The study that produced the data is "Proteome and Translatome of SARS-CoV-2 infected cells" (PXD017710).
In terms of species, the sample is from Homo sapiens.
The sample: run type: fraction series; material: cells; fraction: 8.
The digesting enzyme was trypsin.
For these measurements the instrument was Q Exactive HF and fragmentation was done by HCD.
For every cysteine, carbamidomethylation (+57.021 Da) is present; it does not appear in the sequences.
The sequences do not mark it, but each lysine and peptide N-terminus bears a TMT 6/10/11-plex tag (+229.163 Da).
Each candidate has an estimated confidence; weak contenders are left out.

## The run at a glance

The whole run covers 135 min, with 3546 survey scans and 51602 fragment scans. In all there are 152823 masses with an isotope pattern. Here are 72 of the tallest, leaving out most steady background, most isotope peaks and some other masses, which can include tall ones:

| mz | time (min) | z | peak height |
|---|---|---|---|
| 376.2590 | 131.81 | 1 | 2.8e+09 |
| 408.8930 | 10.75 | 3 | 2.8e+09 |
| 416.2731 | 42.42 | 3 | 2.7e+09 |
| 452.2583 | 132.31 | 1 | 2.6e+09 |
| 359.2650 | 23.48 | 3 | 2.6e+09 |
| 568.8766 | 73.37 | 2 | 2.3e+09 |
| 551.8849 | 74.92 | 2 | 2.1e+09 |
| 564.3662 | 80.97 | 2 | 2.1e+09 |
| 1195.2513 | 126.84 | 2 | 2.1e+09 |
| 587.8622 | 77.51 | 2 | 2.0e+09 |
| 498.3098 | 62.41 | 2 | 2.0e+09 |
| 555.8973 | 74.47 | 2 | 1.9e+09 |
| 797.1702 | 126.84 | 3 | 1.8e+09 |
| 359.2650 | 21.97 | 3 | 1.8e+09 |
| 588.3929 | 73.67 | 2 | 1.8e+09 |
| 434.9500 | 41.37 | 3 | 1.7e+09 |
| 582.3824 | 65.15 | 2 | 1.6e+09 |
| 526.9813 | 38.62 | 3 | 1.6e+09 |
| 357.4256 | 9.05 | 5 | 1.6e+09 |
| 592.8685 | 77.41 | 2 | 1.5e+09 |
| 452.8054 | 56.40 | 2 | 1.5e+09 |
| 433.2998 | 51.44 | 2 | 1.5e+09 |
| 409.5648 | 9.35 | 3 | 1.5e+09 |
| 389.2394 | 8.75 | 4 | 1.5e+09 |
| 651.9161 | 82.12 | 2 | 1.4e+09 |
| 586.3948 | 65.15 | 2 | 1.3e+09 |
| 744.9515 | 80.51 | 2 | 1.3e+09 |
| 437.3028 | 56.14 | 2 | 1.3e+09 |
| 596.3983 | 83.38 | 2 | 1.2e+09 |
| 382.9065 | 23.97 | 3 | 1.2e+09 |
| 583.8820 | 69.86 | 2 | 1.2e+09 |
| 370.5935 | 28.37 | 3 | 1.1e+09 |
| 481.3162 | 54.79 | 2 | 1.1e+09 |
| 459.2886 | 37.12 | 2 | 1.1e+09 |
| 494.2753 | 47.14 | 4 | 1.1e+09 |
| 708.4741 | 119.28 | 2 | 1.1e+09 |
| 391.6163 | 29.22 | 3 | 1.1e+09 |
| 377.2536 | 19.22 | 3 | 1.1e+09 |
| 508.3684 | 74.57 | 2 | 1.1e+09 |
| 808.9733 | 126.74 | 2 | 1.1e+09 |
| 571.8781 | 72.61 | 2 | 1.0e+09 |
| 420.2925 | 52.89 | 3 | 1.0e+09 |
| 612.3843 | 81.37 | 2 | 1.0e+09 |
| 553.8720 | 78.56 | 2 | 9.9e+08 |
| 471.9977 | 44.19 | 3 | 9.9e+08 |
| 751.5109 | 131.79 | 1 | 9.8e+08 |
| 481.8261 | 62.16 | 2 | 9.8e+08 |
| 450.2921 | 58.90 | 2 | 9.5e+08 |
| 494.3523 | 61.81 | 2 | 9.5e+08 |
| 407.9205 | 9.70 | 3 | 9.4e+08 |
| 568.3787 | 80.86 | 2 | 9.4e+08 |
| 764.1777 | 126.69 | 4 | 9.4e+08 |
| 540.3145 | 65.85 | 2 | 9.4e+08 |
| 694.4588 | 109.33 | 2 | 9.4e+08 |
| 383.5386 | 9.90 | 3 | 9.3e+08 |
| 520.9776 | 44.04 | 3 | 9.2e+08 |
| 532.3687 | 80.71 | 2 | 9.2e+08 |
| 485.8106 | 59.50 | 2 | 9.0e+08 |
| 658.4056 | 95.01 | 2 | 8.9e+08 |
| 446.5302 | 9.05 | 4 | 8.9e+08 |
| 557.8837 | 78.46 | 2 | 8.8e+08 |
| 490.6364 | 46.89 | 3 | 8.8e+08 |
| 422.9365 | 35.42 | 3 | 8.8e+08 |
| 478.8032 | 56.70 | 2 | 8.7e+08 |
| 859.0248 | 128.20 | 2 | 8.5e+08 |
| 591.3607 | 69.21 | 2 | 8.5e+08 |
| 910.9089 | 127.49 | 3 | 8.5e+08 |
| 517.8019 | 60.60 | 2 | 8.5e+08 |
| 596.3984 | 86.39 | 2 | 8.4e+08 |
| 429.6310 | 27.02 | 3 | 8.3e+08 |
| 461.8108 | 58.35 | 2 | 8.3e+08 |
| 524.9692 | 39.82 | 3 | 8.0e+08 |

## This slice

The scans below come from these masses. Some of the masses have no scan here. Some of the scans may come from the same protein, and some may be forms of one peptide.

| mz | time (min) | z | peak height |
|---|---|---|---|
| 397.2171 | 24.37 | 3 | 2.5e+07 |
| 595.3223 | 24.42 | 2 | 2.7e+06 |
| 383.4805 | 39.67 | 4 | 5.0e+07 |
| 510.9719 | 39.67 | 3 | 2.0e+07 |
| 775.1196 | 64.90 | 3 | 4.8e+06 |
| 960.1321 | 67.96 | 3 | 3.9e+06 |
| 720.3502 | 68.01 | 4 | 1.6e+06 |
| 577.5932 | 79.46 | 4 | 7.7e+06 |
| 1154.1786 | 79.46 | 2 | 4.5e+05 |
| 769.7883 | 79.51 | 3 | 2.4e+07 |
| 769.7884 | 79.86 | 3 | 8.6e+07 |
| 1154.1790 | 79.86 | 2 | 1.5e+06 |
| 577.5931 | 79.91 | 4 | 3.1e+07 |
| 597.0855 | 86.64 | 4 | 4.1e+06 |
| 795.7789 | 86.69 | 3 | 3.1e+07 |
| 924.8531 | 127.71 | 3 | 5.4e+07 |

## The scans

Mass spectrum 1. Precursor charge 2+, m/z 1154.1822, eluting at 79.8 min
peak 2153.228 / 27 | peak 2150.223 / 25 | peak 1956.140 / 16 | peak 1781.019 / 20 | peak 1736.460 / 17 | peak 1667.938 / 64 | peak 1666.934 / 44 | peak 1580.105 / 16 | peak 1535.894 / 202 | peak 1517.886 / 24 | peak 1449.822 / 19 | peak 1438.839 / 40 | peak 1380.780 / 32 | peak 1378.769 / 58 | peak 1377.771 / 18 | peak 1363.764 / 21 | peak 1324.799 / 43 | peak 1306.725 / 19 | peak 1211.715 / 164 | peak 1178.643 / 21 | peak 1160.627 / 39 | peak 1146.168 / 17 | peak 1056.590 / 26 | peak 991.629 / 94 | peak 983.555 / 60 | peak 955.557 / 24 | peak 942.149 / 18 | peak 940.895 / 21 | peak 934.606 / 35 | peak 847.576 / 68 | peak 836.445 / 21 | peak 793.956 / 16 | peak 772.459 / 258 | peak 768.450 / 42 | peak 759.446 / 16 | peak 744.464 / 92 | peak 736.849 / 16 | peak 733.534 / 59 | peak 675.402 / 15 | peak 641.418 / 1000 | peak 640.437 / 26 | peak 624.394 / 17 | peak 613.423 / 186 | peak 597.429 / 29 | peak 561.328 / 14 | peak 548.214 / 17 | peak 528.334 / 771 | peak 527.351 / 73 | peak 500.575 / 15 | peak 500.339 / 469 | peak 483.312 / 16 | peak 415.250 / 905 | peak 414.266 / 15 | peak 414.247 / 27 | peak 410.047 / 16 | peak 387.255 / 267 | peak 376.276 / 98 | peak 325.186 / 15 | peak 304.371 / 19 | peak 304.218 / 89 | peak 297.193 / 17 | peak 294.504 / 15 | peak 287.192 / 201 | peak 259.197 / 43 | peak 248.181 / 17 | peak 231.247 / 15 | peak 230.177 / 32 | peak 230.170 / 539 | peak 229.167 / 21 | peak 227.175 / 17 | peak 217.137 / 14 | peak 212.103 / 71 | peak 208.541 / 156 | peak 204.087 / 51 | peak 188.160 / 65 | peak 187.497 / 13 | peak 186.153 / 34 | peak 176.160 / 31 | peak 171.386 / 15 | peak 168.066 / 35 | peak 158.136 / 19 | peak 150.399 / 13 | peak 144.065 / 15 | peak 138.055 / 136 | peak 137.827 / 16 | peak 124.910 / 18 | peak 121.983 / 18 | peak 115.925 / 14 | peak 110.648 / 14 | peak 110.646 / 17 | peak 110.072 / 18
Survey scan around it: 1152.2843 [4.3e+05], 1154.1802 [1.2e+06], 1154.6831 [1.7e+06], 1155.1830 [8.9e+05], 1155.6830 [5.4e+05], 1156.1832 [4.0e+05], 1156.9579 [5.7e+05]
Assignment: GQILMPNIGYGSNKK, confident
Source protein: Large ribosomal subunit protein eL32 (RPL32, P62910)
Fragment assignments: 641.418 (b4) | 415.250 (b2) | 528.334 (b3) | 230.170 (intact tag) | 500.339 (a3) | 387.255 (a2) | 772.459 (b5) | 1535.894 (y10) | 287.192 (b1) | 613.423 (a4) | 1211.715 (y7) | 376.276 (y1) | 991.629 (y5) | 744.464 (a5) | 212.103 (internal-PN) | 847.576 (y3) | 1667.938 (y11+i) | 983.555 (b7) | 733.534 (y2) | 1666.934 (y11) | 259.197 (a1) | 1324.799 (y8) | 768.450 (y10^2) | 1438.839 (y9) | 934.606 (y4) | 955.557 (a7) | 1517.886 (y10-H2O) | 227.175 (internal-IL) | 624.394 (b4-NH3) | 759.446 (y10-H2O^2) | 325.186 (internal-PNI)

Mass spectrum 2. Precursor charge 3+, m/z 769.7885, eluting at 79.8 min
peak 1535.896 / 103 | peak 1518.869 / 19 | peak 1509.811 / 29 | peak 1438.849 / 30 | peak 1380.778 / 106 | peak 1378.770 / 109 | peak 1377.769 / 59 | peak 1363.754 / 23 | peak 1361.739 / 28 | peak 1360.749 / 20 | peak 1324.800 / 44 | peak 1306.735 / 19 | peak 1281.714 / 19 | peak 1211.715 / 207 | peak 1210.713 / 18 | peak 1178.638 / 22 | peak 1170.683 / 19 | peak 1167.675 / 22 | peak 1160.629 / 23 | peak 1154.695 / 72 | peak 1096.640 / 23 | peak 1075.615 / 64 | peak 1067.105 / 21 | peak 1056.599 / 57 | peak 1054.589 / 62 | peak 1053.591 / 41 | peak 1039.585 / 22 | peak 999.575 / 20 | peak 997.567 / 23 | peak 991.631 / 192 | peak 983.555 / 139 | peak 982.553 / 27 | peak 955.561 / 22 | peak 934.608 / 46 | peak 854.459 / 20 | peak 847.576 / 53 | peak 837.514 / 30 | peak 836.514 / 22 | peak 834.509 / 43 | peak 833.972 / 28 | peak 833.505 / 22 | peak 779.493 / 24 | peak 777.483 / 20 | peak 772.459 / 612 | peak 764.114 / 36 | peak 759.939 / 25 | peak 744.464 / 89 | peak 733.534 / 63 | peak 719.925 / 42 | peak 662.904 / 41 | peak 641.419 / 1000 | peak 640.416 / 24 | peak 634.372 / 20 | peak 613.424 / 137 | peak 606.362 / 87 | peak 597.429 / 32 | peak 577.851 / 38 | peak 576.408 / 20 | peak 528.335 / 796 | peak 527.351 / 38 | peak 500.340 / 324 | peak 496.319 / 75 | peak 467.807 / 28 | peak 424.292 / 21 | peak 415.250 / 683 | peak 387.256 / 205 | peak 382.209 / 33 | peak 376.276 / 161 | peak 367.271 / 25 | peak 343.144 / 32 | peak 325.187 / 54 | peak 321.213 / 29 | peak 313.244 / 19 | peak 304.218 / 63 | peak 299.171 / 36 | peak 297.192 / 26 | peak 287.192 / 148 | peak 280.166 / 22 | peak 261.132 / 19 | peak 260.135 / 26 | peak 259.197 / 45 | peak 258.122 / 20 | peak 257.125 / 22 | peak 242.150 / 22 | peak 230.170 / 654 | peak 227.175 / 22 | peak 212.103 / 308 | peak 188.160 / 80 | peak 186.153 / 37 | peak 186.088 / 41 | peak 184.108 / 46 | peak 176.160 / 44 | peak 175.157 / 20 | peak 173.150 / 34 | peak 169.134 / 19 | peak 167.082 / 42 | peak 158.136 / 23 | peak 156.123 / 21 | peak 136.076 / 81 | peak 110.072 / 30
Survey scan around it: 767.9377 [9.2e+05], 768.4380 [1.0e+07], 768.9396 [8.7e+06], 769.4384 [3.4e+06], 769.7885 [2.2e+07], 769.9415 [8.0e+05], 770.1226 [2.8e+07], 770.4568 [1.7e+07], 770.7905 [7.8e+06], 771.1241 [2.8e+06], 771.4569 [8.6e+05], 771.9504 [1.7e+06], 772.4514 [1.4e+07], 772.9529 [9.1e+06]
Same neutral mass as scan 1, at another charge and at about the same time. Recurring here: that scan's y2, y3, y4, y5, y7, y8, y9 and y10.
Assignment: GQILMPNIGYGSNKK, confident
Source protein: Large ribosomal subunit protein eL32 (RPL32, P62910)
Fragment assignments: 641.419 (b4) | 528.335 (b3) | 415.250 (b2) | 230.170 (intact tag) | 772.459 (b5) | 500.340 (a3) | 212.103 (internal-PN) | 1211.715 (y7) | 387.256 (a2) | 991.631 (y5) | 376.276 (y1) | 287.192 (b1) | 983.555 (b7) | 613.424 (a4) | 1535.896 (y10) | 744.464 (a5) | 606.362 (y7^2) | 136.076 (Y immonium) | 496.319 (y5^2) | 1154.695 (y6) | 733.534 (y2) | 325.187 (internal-PNI) | 847.576 (y3) | 934.608 (y4) | 184.108 (internal-PN-CO) | 259.197 (a1) | 1324.800 (y8) | 719.925 (y9^2) | 662.904 (y8^2) | 577.851 (y6^2) | 764.114 (prec-NH3^3) | 382.209 (internal-PNIG) | 343.144 (internal-MPN) | 1438.849 (y9) | 833.972 (y11^2) | 467.807 (y4^2) | 759.939 (y10-NH3^2) | 367.271 (y2^2) | 1096.640 (b8) | 227.175 (internal-IL) | 955.561 (a7) | 242.150 (internal-QI) | 424.292 (y3^2) | 1518.869 (y10-NH3)

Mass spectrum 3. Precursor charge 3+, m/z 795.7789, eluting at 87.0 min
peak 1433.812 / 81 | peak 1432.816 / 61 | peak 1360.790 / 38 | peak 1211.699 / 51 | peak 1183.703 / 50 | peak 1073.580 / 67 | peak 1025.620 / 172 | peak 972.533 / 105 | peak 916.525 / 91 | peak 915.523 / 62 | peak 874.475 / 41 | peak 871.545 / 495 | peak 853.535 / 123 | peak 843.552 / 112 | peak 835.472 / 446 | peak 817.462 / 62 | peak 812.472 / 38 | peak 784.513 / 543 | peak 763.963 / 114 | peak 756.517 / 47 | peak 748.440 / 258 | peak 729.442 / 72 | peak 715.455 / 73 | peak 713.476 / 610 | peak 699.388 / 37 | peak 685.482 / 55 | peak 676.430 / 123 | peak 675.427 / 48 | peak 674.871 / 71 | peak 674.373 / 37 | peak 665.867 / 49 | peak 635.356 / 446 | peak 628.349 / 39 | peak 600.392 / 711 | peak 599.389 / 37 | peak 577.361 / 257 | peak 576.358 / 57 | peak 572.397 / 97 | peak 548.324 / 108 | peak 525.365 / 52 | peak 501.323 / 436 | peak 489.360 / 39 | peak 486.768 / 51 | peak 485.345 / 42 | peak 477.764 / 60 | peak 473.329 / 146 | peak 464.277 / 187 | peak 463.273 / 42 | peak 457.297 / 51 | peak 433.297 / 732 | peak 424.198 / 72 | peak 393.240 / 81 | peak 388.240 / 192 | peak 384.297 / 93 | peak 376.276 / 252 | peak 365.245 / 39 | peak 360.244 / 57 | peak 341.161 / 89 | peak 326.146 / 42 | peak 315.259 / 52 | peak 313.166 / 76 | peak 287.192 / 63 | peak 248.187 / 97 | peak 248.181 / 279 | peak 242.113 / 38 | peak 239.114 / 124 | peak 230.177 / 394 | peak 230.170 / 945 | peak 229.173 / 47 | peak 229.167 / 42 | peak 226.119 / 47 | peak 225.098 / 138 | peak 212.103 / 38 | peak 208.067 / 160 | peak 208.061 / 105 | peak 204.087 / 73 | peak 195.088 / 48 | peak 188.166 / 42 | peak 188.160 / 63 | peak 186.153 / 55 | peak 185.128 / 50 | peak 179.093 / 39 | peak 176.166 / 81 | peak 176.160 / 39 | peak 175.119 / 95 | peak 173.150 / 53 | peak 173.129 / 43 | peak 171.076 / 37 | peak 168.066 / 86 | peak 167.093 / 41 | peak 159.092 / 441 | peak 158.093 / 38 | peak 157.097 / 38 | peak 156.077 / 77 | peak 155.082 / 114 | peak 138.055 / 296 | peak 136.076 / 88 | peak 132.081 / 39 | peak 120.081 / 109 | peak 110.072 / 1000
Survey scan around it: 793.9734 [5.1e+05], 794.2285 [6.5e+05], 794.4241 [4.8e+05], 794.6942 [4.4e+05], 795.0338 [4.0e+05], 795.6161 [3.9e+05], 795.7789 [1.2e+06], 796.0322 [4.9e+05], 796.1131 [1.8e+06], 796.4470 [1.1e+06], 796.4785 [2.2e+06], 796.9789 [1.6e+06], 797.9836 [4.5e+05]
Assignment: GTIVLASPGWTTHSISDGK, confident
Source protein: Prostaglandin reductase 1 (PTGR1, Q14914)
Fragment assignments: 110.072 (H immonium) | 230.170 (intact tag) | 433.297 (y2) | 600.392 (b4) | 713.476 (b5) | 784.513 (b6) | 871.545 (b7) | 835.472 (y6) | 635.356 (y4) | 159.092 (W immonium) | 501.323 (b3) | 748.440 (y5) | 376.276 (y1) | 388.240 (b2) | 1025.620 (b9) | 473.329 (a3) | 225.098 (internal-HS) | 239.114 (internal-TH) | 853.535 (b7-H2O) | 155.082 (internal-PG) | 843.552 (a7) | 548.324 (y3) | 972.533 (y7) | 572.397 (a4) | 341.161 (internal-PGW) | 1073.580 (y8) | 287.192 (b1) | 817.462 (y6-H2O) | 477.764 (y7-H2O^2) | 360.244 (a2) | 685.482 (a5) | 486.768 (y7^2) | 1211.699 (b10) | 1183.703 (a10) | 185.128 (internal-LA) | 756.517 (a6) | 326.146 (internal-THS) | 242.113 (internal-SPG)

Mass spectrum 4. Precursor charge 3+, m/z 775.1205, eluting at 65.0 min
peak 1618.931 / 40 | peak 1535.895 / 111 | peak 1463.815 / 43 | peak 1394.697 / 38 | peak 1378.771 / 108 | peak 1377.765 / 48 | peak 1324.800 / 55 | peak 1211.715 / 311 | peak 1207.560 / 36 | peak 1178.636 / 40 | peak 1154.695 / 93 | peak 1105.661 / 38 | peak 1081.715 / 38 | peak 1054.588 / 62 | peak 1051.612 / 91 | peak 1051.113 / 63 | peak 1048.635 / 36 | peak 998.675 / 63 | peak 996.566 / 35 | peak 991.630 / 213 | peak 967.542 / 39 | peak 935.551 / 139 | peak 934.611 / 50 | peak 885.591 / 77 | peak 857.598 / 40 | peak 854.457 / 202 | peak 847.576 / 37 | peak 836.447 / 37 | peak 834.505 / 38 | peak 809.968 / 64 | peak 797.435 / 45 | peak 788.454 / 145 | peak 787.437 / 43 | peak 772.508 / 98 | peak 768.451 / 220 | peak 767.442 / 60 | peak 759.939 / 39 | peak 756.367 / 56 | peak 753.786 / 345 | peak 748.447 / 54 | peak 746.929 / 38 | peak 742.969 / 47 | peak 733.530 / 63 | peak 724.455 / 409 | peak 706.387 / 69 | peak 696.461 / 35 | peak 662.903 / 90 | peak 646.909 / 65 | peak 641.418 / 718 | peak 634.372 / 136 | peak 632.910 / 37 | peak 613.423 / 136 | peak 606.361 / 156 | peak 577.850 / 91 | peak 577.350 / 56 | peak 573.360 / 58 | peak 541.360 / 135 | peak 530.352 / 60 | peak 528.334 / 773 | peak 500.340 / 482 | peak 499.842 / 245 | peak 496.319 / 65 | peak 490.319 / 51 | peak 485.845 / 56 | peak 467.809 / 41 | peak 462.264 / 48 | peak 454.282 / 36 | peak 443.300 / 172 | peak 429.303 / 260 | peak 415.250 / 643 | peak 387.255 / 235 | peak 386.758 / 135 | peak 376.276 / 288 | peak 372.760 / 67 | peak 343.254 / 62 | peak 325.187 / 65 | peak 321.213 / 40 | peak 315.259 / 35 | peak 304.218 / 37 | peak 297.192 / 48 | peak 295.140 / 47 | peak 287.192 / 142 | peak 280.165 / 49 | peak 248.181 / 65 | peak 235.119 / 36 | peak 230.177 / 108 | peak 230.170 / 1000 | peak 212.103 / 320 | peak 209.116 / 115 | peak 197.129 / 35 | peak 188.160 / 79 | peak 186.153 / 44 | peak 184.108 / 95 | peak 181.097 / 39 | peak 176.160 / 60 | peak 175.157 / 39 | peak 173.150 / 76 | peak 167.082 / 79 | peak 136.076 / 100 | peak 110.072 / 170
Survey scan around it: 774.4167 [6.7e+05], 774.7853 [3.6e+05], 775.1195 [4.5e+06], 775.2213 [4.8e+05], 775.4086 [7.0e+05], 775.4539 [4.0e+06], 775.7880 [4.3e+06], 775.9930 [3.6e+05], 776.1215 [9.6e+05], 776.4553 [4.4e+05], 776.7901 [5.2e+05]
Against scan 1, the neutral mass is about 15.99 Da heavier. Shared peaks include that scan's y2, y3, y4, y5, y7, y8, y10 and y10^2. Moved by the same mass: that scan's b5 to 788.454.
Assignment: GQILM(ox)PNIGYGSNKK, confident
Source protein: Large ribosomal subunit protein eL32 (RPL32, P62910)
Fragment assignments: 230.170 (intact tag) | 528.334 (b3) | 641.418 (b4) | 415.250 (b2) | 500.340 (a3) | 724.455 (b5-CH4SO) | 753.786 (prec-CH4SO^3) | 212.103 (internal-PN) | 1211.715 (y7) | 376.276 (y1) | 387.255 (a2) | 768.451 (y10^2) | 991.630 (y5) | 606.361 (y7^2) | 788.454 (b5) | 287.192 (b1) | 935.551 (b7-CH4SO) | 613.423 (a4) | 1535.895 (y10) | 136.076 (Y immonium) | 184.108 (internal-PN-CO) | 1154.695 (y6) | 577.850 (y6^2) | 662.903 (y8^2) | 496.319 (y5^2) | 325.187 (internal-PNI) | 733.530 (y2) | 1324.800 (y8) | 934.611 (y4) | 467.809 (y4^2) | 1618.931 (y11-CH4SO) | 759.939 (y10-NH3^2) | 1105.661 (b9-CH4SO) | 847.576 (y3) | 1048.635 (b8-CH4SO)

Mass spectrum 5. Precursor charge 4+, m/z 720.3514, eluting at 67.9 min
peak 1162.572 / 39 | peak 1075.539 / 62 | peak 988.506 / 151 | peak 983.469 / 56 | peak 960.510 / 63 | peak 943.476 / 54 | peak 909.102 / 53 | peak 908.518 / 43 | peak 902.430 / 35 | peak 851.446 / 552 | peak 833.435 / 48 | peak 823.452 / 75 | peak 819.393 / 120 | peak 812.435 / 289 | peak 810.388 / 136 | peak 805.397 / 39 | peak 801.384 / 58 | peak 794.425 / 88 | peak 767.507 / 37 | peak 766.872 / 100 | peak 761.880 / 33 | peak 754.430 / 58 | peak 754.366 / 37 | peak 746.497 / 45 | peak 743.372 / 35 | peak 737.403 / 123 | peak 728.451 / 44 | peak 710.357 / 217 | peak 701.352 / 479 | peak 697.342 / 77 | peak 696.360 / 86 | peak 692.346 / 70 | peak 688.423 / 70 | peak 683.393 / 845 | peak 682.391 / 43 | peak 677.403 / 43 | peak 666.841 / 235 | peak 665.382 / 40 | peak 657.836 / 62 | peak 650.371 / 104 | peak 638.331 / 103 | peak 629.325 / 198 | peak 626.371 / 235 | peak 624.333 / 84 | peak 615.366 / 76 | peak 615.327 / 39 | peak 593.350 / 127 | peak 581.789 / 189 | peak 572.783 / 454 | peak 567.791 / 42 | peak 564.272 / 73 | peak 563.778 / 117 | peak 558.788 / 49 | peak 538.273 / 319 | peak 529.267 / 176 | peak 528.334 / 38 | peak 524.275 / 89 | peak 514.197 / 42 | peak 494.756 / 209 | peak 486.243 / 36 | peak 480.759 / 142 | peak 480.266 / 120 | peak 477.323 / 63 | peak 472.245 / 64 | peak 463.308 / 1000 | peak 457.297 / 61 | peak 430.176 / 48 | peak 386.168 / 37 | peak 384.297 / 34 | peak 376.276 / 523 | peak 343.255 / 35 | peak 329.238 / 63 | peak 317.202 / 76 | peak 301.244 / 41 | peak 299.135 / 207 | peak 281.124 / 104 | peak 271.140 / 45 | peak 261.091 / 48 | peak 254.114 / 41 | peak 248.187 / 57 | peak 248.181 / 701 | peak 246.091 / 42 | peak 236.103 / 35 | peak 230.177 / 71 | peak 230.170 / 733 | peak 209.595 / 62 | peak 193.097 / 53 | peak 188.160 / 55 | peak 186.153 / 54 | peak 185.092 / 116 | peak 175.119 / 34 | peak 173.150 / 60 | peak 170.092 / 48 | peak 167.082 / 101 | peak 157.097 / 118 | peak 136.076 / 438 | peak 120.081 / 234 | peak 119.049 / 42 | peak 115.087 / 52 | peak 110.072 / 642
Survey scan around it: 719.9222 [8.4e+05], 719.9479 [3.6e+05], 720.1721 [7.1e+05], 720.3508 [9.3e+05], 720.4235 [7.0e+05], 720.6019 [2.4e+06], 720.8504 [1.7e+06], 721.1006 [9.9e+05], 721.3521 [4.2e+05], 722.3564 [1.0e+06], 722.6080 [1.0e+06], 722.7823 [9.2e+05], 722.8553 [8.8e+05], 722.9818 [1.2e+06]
Assignment: SYIGSNHSSLGSMSPSNMEGYSK, confident
Source protein: Coxsackievirus and adenovirus receptor (CXADR, P78310)
Fragment assignments: 463.308 (y2) | 683.393 (y4) | 230.170 (intact tag) | 110.072 (H immonium) | 851.446 (b6) | 376.276 (y1) | 701.352 (b12-H2O^2) | 572.783 (y8^2) | 136.076 (Y immonium) | 538.273 (b8^2) | 812.435 (y5) | 666.841 (b11^2) | 626.371 (y3) | 710.357 (b12^2) | 494.756 (b7^2) | 299.135 (internal-PSN) | 629.325 (b10-H2O^2) | 581.789 (b9^2) | 529.267 (y7^2) | 988.506 (b7) | 810.388 (b14-H2O^2) | 593.350 (b3) | 737.403 (b5) | 819.393 (b14^2) | 480.266 (b2) | 157.097 (internal-SP-CO) | 563.778 (y8-H2O^2) | 185.092 (internal-SP) | 650.371 (b4) | 281.124 (internal-PSN-H2O) | 638.331 (b10^2) | 167.082 (internal-SP-H2O) | 766.872 (b13-H2O^2) | 794.425 (y5-H2O) | 317.202 (b1) | 823.452 (a6) | 472.245 (y6^2) | 960.510 (a7) | 1075.539 (b8) | 657.836 (b11-H2O^2) | 943.476 (y6) | 261.091 (internal-ME) | 430.176 (internal-PSNM) | 833.435 (b6-H2O) | 246.091 (internal-NM) | 665.382 (y4-H2O) | 1162.572 (b9) | 386.168 (internal-SPSN) | 486.243 (b7-NH3^2) | 902.430 (y15^2)

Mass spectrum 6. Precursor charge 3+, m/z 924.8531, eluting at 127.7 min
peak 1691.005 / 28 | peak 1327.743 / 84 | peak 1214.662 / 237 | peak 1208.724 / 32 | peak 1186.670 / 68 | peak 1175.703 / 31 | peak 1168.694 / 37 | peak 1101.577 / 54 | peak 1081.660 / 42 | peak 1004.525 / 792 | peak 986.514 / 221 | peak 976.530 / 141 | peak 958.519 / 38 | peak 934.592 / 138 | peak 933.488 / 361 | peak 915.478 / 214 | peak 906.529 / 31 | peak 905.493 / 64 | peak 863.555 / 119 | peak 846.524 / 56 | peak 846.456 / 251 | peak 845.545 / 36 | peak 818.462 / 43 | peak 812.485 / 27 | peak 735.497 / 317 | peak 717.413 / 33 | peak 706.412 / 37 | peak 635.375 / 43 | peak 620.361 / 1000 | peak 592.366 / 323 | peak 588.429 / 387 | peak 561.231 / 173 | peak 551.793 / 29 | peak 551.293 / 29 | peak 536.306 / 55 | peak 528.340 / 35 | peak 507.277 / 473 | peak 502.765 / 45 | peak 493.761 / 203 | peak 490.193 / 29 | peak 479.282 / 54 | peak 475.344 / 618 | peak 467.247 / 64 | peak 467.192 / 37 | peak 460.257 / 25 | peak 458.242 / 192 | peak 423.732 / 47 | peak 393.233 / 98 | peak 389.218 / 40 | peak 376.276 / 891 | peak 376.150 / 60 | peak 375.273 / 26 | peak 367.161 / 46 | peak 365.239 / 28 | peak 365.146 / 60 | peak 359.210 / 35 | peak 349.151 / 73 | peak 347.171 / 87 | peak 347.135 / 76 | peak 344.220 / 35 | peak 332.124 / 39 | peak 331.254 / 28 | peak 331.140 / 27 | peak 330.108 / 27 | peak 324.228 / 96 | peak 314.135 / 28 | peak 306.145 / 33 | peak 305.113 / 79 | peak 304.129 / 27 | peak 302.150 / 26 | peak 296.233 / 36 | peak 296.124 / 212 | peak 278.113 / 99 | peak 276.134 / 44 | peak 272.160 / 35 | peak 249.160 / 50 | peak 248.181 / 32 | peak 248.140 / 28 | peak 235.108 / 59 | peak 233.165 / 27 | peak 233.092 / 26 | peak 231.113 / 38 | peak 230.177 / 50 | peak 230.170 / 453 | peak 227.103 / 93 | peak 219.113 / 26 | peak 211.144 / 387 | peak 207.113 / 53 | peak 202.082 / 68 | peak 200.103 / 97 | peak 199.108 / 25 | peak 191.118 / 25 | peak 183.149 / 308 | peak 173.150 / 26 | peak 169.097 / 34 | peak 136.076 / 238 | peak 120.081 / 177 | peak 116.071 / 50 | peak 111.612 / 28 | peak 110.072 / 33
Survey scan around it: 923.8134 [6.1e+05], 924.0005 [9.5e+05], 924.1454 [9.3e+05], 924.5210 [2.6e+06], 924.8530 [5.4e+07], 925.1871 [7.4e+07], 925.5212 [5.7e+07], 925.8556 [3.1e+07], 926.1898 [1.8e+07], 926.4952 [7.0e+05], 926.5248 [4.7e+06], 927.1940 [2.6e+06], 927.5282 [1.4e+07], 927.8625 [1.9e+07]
Assignment: YNLPESAPLIYNSFAQFLVK, confident
Source protein: 5'-nucleotidase domain-containing protein 1 (NT5DC1, Q5TFE4)
Fragment assignments: 620.361 (b3) | 376.276 (y1) | 1004.525 (b7) | 475.344 (y2) | 507.277 (b2) | 230.170 (intact tag) | 211.144 (internal-LP) | 588.429 (y3) | 933.488 (b6) | 592.366 (a3) | 735.497 (y4) | 183.149 (internal-LP-CO) | 846.456 (b5) | 136.076 (Y immonium) | 1214.662 (b9) | 986.514 (b7-H2O) | 915.478 (b6-H2O) | 296.124 (internal-PES-H2O) | 120.081 (F immonium) | 976.530 (a7) | 934.592 (y6) | 863.555 (y5) | 278.113 (internal-YN) | 393.233 (b1) | 200.103 (internal-AQ) | 324.228 (internal-PLI) | 227.103 (internal-PE) | 347.171 (internal-FAQ) | 1327.743 (b10) | 347.135 (internal-YNS-H2O) | 349.151 (internal-NSF) | 202.082 (internal-NS) | 1186.670 (a9) | 905.493 (a6) | 365.146 (internal-YNS) | 235.108 (internal-SF) | 846.524 (y5-NH3) | 479.282 (a2) | 1101.577 (b8) | 207.113 (internal-SF-CO) | 276.134 (internal-QF) | 818.462 (a5) | 1081.660 (y7) | 389.218 (internal-QFL) | 1168.694 (y8) | 169.097 (internal-AP) | 306.145 (internal-SFA) | 717.413 (b4) | 248.140 (internal-QF-CO) | 314.135 (internal-PES) | 365.239 (a1) | 331.140 (internal-NSF-H2O) | 219.113 (internal-FA) | 460.257 (internal-AQFL) | 191.118 (internal-FA-CO) | 199.108 (internal-PE-CO)

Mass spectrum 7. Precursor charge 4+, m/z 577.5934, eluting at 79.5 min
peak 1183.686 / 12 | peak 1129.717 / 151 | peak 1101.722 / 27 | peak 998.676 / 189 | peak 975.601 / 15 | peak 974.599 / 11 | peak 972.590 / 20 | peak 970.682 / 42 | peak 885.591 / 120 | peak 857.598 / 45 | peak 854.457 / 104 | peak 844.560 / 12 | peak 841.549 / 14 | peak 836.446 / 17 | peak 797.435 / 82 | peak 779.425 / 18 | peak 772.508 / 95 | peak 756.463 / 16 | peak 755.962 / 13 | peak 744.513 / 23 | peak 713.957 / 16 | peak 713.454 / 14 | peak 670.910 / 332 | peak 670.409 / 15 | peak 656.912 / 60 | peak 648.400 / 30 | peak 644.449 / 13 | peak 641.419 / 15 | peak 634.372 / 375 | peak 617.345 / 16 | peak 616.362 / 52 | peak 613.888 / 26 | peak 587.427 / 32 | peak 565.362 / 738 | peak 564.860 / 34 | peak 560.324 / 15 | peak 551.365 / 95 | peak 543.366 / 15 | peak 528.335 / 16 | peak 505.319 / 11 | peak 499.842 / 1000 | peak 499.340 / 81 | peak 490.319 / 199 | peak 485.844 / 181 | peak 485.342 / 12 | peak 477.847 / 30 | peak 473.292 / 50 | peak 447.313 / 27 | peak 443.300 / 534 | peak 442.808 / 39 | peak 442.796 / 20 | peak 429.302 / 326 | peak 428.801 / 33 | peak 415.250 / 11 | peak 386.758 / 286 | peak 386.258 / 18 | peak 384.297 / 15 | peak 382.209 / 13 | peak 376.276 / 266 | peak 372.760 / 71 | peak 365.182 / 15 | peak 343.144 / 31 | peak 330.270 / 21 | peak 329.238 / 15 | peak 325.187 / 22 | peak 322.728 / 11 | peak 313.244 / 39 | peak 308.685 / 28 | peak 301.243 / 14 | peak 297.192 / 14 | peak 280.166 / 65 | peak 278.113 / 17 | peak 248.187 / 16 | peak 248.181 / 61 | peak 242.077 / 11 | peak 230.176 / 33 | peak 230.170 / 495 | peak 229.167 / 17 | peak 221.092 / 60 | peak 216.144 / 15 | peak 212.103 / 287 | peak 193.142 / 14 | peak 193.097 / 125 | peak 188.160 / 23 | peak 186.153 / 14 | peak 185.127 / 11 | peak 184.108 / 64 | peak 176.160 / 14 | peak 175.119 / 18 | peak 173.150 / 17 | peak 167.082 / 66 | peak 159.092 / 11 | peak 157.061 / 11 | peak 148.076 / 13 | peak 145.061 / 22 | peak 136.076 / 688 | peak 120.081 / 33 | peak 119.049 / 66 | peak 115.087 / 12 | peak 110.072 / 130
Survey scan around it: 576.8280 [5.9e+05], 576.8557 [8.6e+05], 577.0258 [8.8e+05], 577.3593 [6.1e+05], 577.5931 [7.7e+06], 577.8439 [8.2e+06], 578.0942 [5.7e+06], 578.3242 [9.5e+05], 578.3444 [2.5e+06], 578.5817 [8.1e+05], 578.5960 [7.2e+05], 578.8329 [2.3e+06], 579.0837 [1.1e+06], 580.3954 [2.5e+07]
Assignment: KGQILMPNIGYGSNK, confident
Source protein: Large ribosomal subunit protein eL32 (RPL32, P62910)
Fragment assignments: 499.842 (b5^2) | 565.362 (b6^2) | 136.076 (Y immonium) | 443.300 (b4^2) | 230.170 (intact tag) | 634.372 (y4) | 670.910 (b8^2) | 212.103 (internal-PN) | 386.758 (b3^2) | 376.276 (y1) | 490.319 (y2) | 998.676 (b5) | 1129.717 (b6) | 193.097 (internal-GY-CO) | 885.591 (b4) | 854.457 (y6) | 772.508 (b3) | 797.435 (y5) | 184.108 (internal-PN-CO) | 221.092 (internal-GY) | 616.362 (y4-H2O) | 473.292 (y2-NH3) | 857.598 (a4) | 970.682 (a5) | 587.427 (b1) | 343.144 (internal-MPN) | 308.685 (y4-H2O^2) | 1101.722 (a6) | 613.888 (b7^2) | 744.513 (a3) | 325.187 (internal-PNI) | 145.061 (internal-GS) | 779.425 (y5-H2O) | 836.446 (y6-H2O) | 278.113 (internal-GYG) | 617.345 (y4-NH3) | 756.463 (b10^2+i) | 560.324 (y3-NH3) | 382.209 (internal-PNIG) | 644.449 (b2) | 755.962 (b10^2) | 322.728 (b2^2)

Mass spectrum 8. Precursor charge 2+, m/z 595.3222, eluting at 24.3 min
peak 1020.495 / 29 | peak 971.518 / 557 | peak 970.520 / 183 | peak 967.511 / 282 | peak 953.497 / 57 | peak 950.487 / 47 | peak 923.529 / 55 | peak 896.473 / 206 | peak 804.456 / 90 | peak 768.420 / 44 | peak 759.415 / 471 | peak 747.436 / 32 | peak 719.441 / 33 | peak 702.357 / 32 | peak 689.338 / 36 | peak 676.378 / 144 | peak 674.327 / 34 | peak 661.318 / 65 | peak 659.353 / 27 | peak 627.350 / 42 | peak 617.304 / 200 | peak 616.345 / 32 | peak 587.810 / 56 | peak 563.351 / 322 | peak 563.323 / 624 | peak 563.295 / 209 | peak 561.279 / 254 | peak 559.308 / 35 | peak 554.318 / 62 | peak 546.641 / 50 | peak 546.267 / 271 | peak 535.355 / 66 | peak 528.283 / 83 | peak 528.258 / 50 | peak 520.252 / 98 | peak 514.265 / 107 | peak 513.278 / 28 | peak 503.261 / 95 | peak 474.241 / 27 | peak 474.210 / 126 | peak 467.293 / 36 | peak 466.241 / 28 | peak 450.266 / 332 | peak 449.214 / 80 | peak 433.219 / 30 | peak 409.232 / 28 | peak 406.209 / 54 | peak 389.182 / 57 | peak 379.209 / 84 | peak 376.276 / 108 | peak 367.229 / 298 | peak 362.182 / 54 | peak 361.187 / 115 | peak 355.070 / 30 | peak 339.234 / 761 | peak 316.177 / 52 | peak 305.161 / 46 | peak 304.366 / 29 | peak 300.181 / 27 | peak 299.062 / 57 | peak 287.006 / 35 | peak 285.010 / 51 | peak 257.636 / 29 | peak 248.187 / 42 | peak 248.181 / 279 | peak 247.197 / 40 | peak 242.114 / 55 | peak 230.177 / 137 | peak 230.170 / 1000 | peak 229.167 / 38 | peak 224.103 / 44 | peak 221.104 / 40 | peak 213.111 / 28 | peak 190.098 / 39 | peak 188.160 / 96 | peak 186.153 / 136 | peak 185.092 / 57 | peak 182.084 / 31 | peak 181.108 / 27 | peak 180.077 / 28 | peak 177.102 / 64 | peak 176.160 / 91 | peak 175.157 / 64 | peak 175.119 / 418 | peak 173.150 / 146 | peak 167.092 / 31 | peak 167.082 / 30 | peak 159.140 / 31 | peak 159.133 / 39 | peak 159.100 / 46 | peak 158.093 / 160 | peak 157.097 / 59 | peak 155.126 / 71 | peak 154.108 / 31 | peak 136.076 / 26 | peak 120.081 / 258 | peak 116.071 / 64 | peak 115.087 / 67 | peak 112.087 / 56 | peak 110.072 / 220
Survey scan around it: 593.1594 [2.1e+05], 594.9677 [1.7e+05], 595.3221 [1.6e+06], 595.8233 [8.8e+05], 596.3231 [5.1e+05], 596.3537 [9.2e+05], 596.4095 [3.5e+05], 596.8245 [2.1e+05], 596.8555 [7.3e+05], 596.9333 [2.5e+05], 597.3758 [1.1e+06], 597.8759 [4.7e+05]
Assignment: HM(ox)LPSGFR, confident
Source protein: Large ribosomal subunit protein eL32 (RPL32, P62910)
Fragment assignments: 230.170 (intact tag) | 339.234 (a1) | 563.323 (prec-CH4SO^2) | 759.415 (y7-CH4SO) | 175.119 (y1) | 450.266 (b2-CH4SO) | 563.351 (b3-CH4SO) | 367.229 (b1) | 546.267 (y5-NH3) | 120.081 (F immonium) | 110.072 (H immonium) | 563.295 (y5) | 158.093 (y1-NH3) | 676.378 (y6) | 514.265 (b2) | 804.456 (b6-CH4SO) | 379.209 (y3) | 449.214 (y4-NH3) | 389.182 (internal-PSGF) | 112.087 (R-NH3 immonium) | 242.114 (internal-PSG) | 362.182 (y3-NH3) | 305.161 (y2-NH3) | 224.103 (internal-PSG-H2O) | 627.350 (b3) | 747.436 (b5-CH4SO) | 466.241 (y4) | 659.353 (y6-NH3)

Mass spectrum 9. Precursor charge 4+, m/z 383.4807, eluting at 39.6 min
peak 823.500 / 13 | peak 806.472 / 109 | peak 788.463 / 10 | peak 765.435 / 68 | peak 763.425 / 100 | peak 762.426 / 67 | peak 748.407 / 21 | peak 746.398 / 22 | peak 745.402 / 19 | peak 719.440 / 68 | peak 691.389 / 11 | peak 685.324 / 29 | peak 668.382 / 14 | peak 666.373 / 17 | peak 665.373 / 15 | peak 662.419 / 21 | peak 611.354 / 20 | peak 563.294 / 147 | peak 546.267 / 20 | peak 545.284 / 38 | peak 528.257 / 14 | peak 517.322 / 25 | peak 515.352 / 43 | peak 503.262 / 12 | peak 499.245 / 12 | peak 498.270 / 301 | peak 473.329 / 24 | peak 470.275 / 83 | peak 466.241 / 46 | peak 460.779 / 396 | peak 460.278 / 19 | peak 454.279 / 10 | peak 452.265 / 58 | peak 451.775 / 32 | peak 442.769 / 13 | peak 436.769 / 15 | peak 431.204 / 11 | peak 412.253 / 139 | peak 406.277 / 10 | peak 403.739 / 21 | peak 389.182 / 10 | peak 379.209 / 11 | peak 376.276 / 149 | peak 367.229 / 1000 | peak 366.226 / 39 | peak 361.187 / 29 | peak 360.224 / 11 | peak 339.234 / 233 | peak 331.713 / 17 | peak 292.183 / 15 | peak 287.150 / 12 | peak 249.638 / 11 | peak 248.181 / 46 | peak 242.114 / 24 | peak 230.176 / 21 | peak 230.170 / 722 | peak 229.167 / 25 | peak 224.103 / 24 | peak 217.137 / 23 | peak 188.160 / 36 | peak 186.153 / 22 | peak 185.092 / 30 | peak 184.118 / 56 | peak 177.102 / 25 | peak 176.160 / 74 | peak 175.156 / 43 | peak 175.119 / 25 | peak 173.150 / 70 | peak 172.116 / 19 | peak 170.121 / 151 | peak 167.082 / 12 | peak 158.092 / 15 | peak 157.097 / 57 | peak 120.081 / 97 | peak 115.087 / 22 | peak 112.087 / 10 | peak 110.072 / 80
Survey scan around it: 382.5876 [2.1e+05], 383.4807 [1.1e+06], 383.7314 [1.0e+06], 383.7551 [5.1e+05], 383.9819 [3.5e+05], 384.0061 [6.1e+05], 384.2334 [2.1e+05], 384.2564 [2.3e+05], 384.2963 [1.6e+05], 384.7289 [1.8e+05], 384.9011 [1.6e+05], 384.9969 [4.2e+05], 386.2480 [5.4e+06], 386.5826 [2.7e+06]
Assignment: HMLPSGFRK, confident
Source protein: Large ribosomal subunit protein eL32 (RPL32, P62910)
Fragment assignments: 367.229 (b1) | 230.170 (intact tag) | 460.779 (y6^2) | 498.270 (b2) | 339.234 (a1) | 376.276 (y1) | 412.253 (y5^2) | 806.472 (y5-NH3) | 120.081 (F immonium) | 470.275 (a2) | 110.072 (H immonium) | 719.440 (y4-NH3) | 452.265 (y6-NH3^2) | 157.097 (internal-PS-CO) | 184.118 (b1^2) | 515.352 (y2-NH3) | 545.284 (internal-PSGFR) | 451.775 (y6-H2O^2) | 185.092 (internal-PS) | 517.322 (y7^2) | 242.114 (internal-PSG) | 224.103 (internal-PSG-H2O) | 403.739 (y5-NH3^2) | 662.419 (y3-NH3) | 611.354 (b3) | 331.713 (y3-NH3^2) | 823.500 (y5) | 167.082 (internal-PS-H2O) | 249.638 (b2^2) | 360.224 (y4-NH3^2) | 112.087 (R-NH3 immonium) | 389.182 (internal-PSGF)

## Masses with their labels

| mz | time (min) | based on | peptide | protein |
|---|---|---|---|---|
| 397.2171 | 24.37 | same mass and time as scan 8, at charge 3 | HM(ox)LPSGFR | RPL32 |
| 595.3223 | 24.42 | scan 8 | HM(ox)LPSGFR | RPL32 |
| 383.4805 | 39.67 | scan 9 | HMLPSGFRK | RPL32 |
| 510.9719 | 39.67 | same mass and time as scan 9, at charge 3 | HMLPSGFRK | RPL32 |
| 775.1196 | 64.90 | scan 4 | GQILM(ox)PNIGYGSNKK | RPL32 |
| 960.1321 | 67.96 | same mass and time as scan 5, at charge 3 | SYIGSNHSSLGSMSPSNMEGYSK | CXADR |
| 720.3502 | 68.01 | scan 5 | SYIGSNHSSLGSMSPSNMEGYSK | CXADR |
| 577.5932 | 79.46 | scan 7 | KGQILMPNIGYGSNK | RPL32 |
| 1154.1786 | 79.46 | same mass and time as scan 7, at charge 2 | KGQILMPNIGYGSNK | RPL32 |
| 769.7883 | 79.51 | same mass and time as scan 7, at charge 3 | KGQILMPNIGYGSNK | RPL32 |
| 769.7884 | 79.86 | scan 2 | GQILMPNIGYGSNKK | RPL32 |
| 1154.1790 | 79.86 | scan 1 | GQILMPNIGYGSNKK | RPL32 |
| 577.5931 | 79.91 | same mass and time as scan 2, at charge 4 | GQILMPNIGYGSNKK | RPL32 |
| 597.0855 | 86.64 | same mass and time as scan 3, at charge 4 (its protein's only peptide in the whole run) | GTIVLASPGWTTHSISDGK | PTGR1 (rests on one peptide) |
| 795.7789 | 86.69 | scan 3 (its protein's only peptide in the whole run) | GTIVLASPGWTTHSISDGK | PTGR1 (rests on one peptide) |
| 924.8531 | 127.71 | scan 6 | YNLPESAPLIYNSFAQFLVK | NT5DC1 |

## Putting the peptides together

- Scans 1, 2, 4, 7, 8 and 9: 4 peptides of Large ribosomal subunit protein eL32 (RPL32, P62910). These scans cover residues 50-65 and 68-76 of its 135 residues.